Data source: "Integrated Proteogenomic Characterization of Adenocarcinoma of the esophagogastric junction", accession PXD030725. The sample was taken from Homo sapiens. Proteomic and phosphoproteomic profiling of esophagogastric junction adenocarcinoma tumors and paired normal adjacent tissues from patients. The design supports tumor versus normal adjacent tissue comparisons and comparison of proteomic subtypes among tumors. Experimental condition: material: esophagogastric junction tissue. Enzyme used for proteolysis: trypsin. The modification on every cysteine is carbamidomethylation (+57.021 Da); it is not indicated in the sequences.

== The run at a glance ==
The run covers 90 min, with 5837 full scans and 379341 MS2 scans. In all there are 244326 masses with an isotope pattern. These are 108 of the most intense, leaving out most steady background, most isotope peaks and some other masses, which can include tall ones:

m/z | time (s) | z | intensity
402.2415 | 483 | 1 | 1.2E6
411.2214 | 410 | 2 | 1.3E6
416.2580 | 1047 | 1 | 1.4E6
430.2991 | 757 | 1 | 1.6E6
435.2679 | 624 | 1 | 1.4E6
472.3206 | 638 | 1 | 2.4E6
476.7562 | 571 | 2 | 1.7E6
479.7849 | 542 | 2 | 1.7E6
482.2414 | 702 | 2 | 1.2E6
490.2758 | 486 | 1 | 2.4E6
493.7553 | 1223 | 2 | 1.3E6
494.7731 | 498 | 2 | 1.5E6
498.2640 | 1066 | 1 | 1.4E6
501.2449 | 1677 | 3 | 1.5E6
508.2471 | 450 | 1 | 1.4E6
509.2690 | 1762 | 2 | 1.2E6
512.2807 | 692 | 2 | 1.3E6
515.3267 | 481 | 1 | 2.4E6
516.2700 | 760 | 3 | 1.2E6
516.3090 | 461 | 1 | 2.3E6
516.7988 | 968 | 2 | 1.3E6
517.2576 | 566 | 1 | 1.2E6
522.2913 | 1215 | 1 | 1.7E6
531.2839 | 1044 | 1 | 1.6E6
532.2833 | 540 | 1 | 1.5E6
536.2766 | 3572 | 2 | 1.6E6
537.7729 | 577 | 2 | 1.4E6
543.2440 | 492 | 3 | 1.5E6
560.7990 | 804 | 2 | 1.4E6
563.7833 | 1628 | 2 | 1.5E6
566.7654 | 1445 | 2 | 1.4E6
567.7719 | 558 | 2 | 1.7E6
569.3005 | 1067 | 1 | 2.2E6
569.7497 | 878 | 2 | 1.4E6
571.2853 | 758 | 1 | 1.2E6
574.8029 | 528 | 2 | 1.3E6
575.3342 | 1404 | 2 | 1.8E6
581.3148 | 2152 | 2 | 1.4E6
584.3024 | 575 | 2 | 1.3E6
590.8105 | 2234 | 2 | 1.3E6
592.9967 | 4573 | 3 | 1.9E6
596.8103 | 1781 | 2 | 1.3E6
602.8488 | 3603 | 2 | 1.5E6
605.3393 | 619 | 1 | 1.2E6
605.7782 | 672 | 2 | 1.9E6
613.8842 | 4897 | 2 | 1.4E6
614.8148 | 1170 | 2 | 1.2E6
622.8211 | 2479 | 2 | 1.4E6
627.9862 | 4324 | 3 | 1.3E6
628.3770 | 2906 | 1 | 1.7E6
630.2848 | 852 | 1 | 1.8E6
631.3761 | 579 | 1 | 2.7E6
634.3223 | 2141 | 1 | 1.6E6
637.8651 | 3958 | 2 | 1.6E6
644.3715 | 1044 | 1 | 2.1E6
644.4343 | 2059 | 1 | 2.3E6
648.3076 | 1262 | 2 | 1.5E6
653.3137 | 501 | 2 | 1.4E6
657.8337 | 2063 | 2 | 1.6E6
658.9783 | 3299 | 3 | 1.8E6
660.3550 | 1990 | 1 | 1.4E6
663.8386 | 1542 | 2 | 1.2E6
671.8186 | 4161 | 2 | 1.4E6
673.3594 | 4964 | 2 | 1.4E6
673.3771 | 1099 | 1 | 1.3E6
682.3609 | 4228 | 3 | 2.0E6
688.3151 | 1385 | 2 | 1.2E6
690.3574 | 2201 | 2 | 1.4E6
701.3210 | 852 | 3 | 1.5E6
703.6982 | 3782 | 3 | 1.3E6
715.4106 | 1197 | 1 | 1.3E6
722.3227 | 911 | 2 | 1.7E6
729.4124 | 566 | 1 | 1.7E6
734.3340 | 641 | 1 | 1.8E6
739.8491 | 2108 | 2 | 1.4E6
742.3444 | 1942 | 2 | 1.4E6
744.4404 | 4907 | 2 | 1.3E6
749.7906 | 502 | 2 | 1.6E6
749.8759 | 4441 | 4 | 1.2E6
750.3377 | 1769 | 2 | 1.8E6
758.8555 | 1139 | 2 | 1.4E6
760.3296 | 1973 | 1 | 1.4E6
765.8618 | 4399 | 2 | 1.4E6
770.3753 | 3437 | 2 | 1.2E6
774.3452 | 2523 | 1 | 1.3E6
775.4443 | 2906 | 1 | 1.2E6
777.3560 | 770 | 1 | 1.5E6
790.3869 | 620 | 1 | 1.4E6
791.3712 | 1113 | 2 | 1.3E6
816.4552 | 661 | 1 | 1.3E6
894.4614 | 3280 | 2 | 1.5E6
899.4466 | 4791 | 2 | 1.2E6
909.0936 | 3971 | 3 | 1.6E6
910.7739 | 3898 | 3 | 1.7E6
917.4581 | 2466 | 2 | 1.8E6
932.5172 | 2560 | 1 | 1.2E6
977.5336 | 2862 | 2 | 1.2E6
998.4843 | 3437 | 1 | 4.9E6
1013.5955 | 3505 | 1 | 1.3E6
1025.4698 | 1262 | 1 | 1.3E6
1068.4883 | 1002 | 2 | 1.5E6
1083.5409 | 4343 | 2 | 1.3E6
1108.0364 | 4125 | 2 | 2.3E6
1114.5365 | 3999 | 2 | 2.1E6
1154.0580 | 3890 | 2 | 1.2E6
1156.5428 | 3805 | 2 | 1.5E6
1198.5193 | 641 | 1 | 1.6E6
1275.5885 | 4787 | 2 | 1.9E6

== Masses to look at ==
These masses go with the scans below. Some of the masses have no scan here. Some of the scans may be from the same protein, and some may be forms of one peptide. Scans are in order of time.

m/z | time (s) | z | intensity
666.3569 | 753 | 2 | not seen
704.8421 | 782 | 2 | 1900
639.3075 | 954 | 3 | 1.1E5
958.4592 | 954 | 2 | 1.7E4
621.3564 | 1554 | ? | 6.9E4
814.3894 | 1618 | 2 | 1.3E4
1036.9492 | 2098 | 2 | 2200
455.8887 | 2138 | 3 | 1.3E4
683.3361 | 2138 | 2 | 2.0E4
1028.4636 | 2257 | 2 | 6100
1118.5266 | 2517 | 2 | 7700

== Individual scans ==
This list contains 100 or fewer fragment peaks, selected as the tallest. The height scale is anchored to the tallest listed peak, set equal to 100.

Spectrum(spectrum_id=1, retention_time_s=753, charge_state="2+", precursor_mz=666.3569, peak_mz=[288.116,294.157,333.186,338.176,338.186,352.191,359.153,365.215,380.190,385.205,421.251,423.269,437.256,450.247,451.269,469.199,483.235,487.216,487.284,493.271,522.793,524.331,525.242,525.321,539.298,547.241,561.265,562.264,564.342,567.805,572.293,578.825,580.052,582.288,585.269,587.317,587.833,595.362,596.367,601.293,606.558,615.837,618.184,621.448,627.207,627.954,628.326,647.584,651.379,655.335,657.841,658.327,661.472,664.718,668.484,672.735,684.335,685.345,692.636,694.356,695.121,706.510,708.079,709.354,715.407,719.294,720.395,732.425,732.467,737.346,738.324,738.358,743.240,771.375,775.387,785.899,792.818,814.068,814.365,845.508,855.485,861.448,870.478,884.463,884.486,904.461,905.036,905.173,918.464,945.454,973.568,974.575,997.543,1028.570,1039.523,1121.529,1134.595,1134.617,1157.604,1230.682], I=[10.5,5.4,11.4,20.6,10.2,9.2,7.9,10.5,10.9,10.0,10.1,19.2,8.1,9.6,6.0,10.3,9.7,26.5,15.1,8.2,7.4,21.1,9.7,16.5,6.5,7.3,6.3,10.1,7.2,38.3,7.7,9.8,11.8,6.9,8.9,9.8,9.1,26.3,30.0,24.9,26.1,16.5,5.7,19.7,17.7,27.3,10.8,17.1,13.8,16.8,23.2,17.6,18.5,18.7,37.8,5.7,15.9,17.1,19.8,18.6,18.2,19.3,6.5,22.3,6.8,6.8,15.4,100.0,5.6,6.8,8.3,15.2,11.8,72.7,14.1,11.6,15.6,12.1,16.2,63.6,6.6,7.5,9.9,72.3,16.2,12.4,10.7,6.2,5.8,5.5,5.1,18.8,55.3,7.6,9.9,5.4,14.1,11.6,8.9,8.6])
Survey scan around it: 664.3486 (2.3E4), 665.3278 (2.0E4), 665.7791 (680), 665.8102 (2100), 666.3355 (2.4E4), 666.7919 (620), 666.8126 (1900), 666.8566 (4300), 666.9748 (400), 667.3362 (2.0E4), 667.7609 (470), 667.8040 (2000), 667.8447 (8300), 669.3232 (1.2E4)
Top hit: TGEAQIHAHLVR (99%)
Source protein: GDP-fucose protein O-fucosyltransferase 1 (POFUT1, Q9H488)
Peak annotations: {"y6": 732.425, "y7": 845.508, "b5": 487.216, "y5": 595.362, "parent-NH3++": 657.841, "y4": 524.331, "y11++": 615.837, "y8++": 487.284, "b3": 288.116, "b5-H2O": 469.199, "y10-NH3++": 578.825, "y10++": 587.317, "internal AQIH": 450.247, "b11": 1157.604, "y11": 1230.682, "b4": 359.153, "b6-H2O": 582.288, "y6-NH3": 715.407, "b7": 737.346, "b9": 945.454, "y8": 973.568}

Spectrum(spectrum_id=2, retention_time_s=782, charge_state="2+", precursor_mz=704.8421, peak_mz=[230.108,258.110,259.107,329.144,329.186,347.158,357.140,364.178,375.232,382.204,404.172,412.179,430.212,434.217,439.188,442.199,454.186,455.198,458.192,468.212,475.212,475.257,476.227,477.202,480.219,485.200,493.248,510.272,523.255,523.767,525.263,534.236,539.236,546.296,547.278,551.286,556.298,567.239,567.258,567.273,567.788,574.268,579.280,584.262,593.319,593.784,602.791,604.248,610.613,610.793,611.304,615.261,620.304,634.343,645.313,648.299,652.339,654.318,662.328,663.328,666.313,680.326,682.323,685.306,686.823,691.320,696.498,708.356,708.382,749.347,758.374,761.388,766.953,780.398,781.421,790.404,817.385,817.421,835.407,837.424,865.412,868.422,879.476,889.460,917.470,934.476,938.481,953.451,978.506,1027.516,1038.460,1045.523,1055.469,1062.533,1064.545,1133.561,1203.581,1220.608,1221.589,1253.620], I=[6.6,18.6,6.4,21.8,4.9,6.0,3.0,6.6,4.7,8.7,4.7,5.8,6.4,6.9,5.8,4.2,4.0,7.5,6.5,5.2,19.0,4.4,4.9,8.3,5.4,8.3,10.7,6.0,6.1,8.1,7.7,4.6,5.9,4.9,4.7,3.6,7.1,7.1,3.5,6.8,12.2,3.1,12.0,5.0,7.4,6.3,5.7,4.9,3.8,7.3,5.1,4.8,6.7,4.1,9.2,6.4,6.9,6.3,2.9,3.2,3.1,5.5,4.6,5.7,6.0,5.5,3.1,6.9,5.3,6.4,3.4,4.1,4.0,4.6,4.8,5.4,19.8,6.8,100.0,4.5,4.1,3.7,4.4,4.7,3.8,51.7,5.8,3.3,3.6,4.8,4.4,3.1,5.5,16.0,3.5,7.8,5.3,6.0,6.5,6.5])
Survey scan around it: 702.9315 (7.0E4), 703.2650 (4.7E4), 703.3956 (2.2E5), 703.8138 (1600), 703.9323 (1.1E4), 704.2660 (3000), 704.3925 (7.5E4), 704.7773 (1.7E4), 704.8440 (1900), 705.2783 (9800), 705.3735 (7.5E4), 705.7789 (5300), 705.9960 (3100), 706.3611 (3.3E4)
Top hit: TSSAQVEGGVHSLH (99%)
Source protein: Inosine-5'-monophosphate dehydrogenase 2 (IMPDH2, P12268)
Peak annotations: {"y8": 835.407, "y9": 934.476, "b4-H2O": 329.144, "b9": 817.385, "b5": 475.212, "b3-H2O": 258.110, "y10": 1062.533, "y4": 493.248, "y13-H2O++": 645.313, "y11": 1133.561, "y12++": 610.793, "b5-NH3": 458.192, "b13": 1253.620, "y13++": 654.318, "y10-NH3++": 523.255, "y12": 1220.608, "b4": 347.158, "b7-H2O": 685.306, "y12-NH3": 1203.581, "y10-NH3": 1045.523}

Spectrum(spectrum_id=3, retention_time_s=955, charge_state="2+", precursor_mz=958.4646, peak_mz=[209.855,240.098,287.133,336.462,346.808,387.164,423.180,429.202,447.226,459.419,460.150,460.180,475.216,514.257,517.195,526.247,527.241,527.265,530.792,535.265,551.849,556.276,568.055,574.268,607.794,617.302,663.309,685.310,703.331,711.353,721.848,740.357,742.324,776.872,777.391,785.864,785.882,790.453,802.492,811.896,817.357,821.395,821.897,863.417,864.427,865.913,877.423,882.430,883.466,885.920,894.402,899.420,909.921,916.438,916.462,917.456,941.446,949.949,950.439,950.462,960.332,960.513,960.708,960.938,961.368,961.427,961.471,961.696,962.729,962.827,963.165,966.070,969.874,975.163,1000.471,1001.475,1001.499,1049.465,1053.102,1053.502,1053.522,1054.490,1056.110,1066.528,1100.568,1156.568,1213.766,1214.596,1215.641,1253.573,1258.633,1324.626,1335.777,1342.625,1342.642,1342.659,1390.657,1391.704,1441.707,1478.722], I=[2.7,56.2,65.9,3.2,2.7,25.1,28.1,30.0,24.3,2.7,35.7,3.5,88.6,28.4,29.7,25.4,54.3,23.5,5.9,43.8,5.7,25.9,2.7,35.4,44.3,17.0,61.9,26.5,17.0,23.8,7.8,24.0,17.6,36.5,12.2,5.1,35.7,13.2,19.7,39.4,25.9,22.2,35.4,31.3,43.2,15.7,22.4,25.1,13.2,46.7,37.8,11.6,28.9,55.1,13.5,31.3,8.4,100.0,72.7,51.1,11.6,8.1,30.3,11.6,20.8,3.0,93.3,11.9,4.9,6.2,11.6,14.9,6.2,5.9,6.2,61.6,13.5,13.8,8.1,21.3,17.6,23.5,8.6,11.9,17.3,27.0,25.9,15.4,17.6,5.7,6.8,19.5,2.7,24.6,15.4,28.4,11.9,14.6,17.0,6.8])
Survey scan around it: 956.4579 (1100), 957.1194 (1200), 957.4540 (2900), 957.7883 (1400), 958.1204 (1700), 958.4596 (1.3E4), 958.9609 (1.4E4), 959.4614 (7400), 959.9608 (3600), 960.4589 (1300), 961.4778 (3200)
Against scan 2, the neutral mass is about 507.25 Da heavier. Recurring here: scan 2's b5. Moved by the same mass, divided by the ion's charge: scan 2's y4 to 1000.471 (y8 here), y8 to 1342.642 (y12 here), y9 to 1441.707 (y13 here), y12++ to 864.427 (y16++ here).
Top hit: TSSAQVEGGVHSLHSYEK (99%)
Source protein: Inosine-5'-monophosphate dehydrogenase 2 (IMPDH2, P12268)
Peak annotations: {"parent-NH3++": 949.949, "b5": 475.216, "internal SAQ": 287.133, "y5": 663.309, "b10": 916.438, "y16++": 864.427, "b16-H2O++": 811.896, "y14-NH3++": 776.872, "y7": 863.417, "y10": 1156.568, "b7-H2O": 685.310, "b6-H2O": 556.276, "b9": 817.357, "y4": 526.247, "b11": 1053.502, "y12-H2O": 1324.626, "b8-H2O": 742.324, "b7": 703.331, "y13": 1441.707, "y12": 1342.642, "b14": 1390.657, "b10-NH3": 899.420, "y8": 1000.471}

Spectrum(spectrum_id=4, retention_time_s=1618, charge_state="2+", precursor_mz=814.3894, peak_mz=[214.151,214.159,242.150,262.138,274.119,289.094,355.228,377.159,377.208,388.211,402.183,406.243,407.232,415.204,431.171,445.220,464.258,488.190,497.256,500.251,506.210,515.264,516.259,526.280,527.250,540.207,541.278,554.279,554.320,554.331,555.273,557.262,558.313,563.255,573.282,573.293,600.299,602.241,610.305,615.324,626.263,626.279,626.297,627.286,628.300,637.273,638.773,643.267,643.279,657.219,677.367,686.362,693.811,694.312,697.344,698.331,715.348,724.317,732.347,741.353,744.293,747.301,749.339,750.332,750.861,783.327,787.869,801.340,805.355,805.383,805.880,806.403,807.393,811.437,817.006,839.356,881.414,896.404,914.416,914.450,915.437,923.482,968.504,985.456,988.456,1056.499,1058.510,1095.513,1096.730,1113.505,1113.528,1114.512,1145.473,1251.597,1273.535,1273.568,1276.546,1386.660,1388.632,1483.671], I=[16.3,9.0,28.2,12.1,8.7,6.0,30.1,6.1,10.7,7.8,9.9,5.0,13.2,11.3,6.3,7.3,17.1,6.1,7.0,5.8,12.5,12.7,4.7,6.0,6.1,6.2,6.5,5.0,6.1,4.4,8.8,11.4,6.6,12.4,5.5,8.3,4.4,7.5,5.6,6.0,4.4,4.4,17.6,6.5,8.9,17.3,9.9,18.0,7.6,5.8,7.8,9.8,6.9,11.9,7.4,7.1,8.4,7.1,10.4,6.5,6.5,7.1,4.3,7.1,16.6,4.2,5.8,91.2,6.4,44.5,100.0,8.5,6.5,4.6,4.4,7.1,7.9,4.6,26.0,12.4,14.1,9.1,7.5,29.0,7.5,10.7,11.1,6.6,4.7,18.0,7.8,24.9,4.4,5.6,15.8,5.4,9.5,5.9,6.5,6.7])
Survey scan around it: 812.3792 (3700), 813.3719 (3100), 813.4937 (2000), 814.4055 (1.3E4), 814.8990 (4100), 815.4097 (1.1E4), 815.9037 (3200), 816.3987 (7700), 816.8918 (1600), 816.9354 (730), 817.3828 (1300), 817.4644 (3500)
Top hit: QLLCGAAIGTHEDDK (99%)
Source protein: Inosine-5'-monophosphate dehydrogenase 2 (IMPDH2, P12268)
Peak annotations: {"parent-NH3++": 805.880, "y7": 801.340, "parent-H2O++": 805.383, "b3": 355.228, "y9": 985.456, "b2": 242.150, "y8": 914.416, "y5": 643.267, "b6-NH3": 626.297, "y12++": 637.273, "a2": 214.151, "y12": 1273.535, "b4": 515.264, "y4": 506.210, "y2": 262.138, "y11++": 557.262, "y10": 1056.499, "b14-H2O++": 732.347, "internal LCGA": 402.183, "internal LC": 274.119, "y11": 1113.528, "b10-NH3": 968.504, "b7-NH3": 697.344, "b4-H2O": 497.256, "y13++": 693.811, "y11-H2O": 1095.513, "y14-H2O++": 741.353, "y3": 377.159, "y4-H2O": 488.190, "internal CGA": 289.094, "b12": 1251.597, "b5-H2O": 554.279, "y8-H2O": 896.404, "y7-H2O": 783.327}

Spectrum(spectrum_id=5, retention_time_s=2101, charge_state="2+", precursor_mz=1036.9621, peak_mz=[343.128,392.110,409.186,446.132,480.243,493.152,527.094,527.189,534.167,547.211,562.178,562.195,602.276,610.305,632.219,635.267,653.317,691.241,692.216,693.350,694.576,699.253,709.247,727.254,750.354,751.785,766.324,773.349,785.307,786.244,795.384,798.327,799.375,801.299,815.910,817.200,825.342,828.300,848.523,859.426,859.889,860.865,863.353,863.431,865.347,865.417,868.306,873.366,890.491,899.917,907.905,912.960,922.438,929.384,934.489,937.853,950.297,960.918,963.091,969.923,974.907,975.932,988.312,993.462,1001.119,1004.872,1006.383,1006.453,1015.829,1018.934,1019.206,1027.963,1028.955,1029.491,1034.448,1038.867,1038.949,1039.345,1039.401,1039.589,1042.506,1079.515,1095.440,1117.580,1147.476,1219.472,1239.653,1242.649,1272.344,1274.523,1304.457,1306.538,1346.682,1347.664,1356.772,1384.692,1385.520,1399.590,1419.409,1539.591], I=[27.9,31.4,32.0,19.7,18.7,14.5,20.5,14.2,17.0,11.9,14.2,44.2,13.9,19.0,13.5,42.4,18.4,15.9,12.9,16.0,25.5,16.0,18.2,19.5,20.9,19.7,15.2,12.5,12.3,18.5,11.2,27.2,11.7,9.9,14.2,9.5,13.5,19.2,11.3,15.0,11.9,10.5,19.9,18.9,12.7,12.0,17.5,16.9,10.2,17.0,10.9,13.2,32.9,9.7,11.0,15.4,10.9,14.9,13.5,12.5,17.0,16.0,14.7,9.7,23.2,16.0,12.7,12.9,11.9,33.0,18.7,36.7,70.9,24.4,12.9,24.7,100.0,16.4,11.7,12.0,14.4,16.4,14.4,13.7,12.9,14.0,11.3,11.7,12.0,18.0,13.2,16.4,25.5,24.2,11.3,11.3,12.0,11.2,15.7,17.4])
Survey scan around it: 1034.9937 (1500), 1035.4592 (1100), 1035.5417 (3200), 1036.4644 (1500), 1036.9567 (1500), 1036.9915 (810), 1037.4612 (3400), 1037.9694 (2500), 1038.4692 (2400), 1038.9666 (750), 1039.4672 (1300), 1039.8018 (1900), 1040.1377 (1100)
Top hit: M[Oxidation]EDTSFPSGGNAIGVN[Deamidated]SASSK (50%)
Source protein: Protein enabled homolog (ENAH, Q8N8S7), if the peptide is right
Peak annotations: {"parent-H2O++": 1027.963, "b3": 392.110, "y8": 750.354, "b6": 727.254, "y9": 863.431, "b6-H2O": 709.247, "b13-NH3": 1306.538, "y7": 693.350, "b4": 493.152, "b5-H2O": 562.178, "y10": 934.489}

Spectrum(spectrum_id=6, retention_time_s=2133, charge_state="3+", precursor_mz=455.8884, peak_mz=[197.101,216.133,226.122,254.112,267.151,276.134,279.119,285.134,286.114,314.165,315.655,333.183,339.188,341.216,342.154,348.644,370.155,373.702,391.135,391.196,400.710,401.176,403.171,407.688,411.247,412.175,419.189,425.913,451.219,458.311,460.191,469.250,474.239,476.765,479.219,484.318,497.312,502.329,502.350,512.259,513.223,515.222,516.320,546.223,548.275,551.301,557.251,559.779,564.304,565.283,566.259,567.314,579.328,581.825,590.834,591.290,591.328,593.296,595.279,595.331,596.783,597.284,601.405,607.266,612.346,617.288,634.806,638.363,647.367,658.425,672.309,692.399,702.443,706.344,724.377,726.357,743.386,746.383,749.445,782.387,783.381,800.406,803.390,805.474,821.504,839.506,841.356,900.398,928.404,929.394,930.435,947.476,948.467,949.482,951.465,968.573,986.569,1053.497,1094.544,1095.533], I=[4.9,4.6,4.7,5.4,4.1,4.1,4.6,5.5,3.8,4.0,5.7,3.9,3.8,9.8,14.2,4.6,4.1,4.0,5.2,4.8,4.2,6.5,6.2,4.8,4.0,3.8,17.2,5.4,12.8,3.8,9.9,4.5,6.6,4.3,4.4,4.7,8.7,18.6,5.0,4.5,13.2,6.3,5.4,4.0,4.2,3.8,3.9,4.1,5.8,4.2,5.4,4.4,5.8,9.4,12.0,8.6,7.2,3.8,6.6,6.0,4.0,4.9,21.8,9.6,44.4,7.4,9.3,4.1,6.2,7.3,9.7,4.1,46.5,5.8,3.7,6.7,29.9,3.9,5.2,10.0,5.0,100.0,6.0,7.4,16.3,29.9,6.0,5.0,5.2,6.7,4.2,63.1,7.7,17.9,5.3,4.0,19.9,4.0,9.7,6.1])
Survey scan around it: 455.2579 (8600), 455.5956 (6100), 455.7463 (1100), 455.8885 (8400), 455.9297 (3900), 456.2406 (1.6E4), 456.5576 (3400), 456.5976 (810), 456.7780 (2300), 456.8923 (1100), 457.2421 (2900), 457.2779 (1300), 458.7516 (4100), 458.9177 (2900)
Top hit: PSSFFGMDRPPK (99%)
Source protein: GDP-fucose protein O-fucosyltransferase 1 (POFUT1, Q9H488)
Peak annotations: {"y7": 800.406, "y8": 947.476, "y5": 612.346, "y6": 743.386, "b4": 419.189, "b9++": 513.223, "y7-H2O": 782.387, "y3": 341.216, "y9": 1094.544, "y11++": 634.806, "y4": 497.312, "y10++": 591.290, "y6-NH3": 726.357, "y8++": 474.239, "b4-H2O": 401.176, "b5": 566.259, "b3-H2O": 254.112, "y7-NH3": 783.381, "a4": 391.196, "y8-NH3": 930.435, "y7++": 400.710}

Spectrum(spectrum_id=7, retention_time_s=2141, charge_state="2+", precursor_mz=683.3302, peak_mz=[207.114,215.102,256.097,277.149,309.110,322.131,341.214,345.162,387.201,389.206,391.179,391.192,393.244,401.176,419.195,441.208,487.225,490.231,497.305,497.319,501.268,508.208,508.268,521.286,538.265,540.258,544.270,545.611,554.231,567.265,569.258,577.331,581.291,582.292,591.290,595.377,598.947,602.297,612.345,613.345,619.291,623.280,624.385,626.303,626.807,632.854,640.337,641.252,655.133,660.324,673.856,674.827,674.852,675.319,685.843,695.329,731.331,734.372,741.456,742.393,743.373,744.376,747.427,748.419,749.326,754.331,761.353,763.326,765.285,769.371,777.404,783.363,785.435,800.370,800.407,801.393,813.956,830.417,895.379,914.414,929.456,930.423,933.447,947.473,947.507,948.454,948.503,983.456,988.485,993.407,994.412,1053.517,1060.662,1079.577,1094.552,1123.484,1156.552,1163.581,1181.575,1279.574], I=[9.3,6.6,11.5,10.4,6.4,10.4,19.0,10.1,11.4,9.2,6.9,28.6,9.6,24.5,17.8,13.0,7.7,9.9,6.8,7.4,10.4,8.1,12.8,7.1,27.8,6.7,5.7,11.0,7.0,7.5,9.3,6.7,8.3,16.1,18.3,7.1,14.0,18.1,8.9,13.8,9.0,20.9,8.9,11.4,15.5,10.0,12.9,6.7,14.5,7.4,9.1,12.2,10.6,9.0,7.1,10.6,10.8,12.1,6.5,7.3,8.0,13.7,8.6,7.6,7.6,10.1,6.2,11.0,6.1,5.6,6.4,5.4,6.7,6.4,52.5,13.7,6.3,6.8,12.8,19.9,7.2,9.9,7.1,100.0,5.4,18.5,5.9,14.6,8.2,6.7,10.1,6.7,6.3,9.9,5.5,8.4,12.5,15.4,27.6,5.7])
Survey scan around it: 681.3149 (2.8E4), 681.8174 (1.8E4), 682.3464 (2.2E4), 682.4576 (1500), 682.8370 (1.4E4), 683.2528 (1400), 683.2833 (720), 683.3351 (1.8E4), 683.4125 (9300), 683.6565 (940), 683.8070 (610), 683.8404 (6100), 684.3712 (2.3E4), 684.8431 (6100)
Same neutral mass as scan 6, at another charge and at about the same time. The peaks in common include scan 6's b4, y3, y4, y5, y7, y8, y9 and y10++.
Top hit: PSSFFGMDRPPK (99%)
Source protein: GDP-fucose protein O-fucosyltransferase 1 (POFUT1, Q9H488)
Peak annotations: {"y8": 947.473, "y7": 800.407, "y10": 1181.575, "b4-H2O": 401.176, "b6": 623.280, "y3": 341.214, "y10++": 591.290, "b4": 419.195, "y10-H2O++": 582.292, "y11-NH3++ iso1": 626.807, "y10-H2O": 1163.581, "parent-NH3++": 674.827, "y11-NH3++": 626.303, "b7": 754.331, "y5": 612.345, "y4": 497.319, "y8-H2O": 929.456, "y9": 1094.552}

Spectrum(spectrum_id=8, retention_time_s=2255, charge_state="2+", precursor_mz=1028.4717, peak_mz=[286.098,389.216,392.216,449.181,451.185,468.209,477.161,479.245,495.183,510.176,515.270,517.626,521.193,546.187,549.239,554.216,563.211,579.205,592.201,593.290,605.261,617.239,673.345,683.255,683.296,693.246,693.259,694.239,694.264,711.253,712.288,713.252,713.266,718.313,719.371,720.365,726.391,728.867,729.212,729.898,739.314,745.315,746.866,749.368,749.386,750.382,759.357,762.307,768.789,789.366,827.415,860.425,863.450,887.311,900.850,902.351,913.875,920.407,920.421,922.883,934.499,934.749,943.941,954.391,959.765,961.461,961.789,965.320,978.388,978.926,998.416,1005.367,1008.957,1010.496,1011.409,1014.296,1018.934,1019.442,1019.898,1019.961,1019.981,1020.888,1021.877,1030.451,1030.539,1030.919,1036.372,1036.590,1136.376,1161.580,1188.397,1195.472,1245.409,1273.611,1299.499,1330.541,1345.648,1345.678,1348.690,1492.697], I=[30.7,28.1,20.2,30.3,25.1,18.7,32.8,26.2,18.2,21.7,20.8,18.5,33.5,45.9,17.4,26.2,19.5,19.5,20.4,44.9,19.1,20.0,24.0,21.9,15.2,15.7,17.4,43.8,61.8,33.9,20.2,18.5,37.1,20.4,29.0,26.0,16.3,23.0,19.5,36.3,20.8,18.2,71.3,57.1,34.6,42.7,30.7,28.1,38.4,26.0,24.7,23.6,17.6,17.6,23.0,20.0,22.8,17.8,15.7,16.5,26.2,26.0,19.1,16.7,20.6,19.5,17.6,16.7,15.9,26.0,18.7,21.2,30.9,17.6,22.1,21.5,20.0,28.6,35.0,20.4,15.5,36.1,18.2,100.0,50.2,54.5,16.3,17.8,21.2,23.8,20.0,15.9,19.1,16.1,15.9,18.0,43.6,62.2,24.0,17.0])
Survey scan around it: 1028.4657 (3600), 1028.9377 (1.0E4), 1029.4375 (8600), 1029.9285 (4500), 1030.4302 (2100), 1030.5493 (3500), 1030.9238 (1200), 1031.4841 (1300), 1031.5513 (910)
Top hit: MEDTSFPSGGNAIGVNSASSK (90%)
Source protein: Protein enabled homolog (ENAH, Q8N8S7)
Peak annotations: {"y16++": 746.866, "y15": 1345.678, "b5-H2O": 546.187, "y6": 593.290, "y8": 749.386, "b6": 711.253, "b4": 477.161, "y5": 479.245, "y15++": 673.345, "y13": 1161.580, "y11-H2O++": 515.270, "parent-NH3++": 1019.961, "y4": 392.216, "b6-H2O": 693.259}

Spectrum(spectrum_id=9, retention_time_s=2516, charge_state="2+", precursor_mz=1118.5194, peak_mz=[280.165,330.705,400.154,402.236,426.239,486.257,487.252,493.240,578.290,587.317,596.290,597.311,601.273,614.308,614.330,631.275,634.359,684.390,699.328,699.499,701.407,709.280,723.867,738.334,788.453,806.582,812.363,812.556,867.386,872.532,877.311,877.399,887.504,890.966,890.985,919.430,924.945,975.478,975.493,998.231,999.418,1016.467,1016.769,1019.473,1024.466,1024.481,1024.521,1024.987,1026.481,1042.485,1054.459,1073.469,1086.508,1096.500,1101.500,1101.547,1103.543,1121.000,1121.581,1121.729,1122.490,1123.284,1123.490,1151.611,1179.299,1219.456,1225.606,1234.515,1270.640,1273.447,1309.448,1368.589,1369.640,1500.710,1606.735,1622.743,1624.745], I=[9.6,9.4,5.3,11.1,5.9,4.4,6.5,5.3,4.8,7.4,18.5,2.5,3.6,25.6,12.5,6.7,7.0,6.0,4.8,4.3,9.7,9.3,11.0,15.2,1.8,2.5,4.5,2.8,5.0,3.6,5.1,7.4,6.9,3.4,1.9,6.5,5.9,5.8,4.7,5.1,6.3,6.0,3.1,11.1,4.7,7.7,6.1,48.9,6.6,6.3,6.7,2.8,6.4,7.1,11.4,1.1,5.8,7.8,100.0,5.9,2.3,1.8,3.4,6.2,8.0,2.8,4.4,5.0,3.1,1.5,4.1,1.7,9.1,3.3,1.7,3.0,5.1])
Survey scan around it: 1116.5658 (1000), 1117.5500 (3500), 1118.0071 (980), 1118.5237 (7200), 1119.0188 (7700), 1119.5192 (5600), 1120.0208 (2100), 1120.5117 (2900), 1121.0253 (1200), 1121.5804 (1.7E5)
Top hit: STPLSQPSAN[Deamidated]GVQTEGLDYDR (30%)
Source protein: Protein enabled homolog (ENAH, Q8N8S7), if the peptide is right
Peak annotations: {"b6": 614.308, "y6": 738.334, "b14": 1369.640, "y19++": 1024.481, "y9": 1096.500, "y17++": 919.430, "y7": 867.386, "b11-NH3": 1024.466, "b5": 486.257, "y15": 1622.743}

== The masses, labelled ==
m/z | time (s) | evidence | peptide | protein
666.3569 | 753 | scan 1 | TGEAQIHAHLVR | POFUT1
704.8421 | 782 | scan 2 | TSSAQVEGGVHSLH | IMPDH2
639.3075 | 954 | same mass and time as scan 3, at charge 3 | TSSAQVEGGVHSLHSYEK | IMPDH2
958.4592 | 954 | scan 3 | TSSAQVEGGVHSLHSYEK | IMPDH2
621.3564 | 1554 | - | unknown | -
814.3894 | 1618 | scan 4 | QLLCGAAIGTHEDDK | IMPDH2
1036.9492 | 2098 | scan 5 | M[Oxidation]EDTSFPSGGNAIGVN[Deamidated]SASSK (uncertain) | ENAH, if the peptide is right
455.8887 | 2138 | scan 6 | PSSFFGMDRPPK | POFUT1
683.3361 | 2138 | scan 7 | PSSFFGMDRPPK | POFUT1
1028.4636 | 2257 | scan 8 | MEDTSFPSGGNAIGVNSASSK | ENAH
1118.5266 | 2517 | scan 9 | STPLSQPSAN[Deamidated]GVQTEGLDYDR (only a guess) | ENAH, if the peptide is right

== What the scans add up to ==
- Scans 1, 6 and 7: 2 peptides of GDP-fucose protein O-fucosyltransferase 1 (POFUT1, Q9H488). These scans cover residues 221-232 and 372-383 of its 388 residues.
- Scans 2, 3 and 4: 3 peptides of Inosine-5'-monophosphate dehydrogenase 2 (IMPDH2, P12268). These scans cover residues 243-257 and 494-511 of its 514 residues.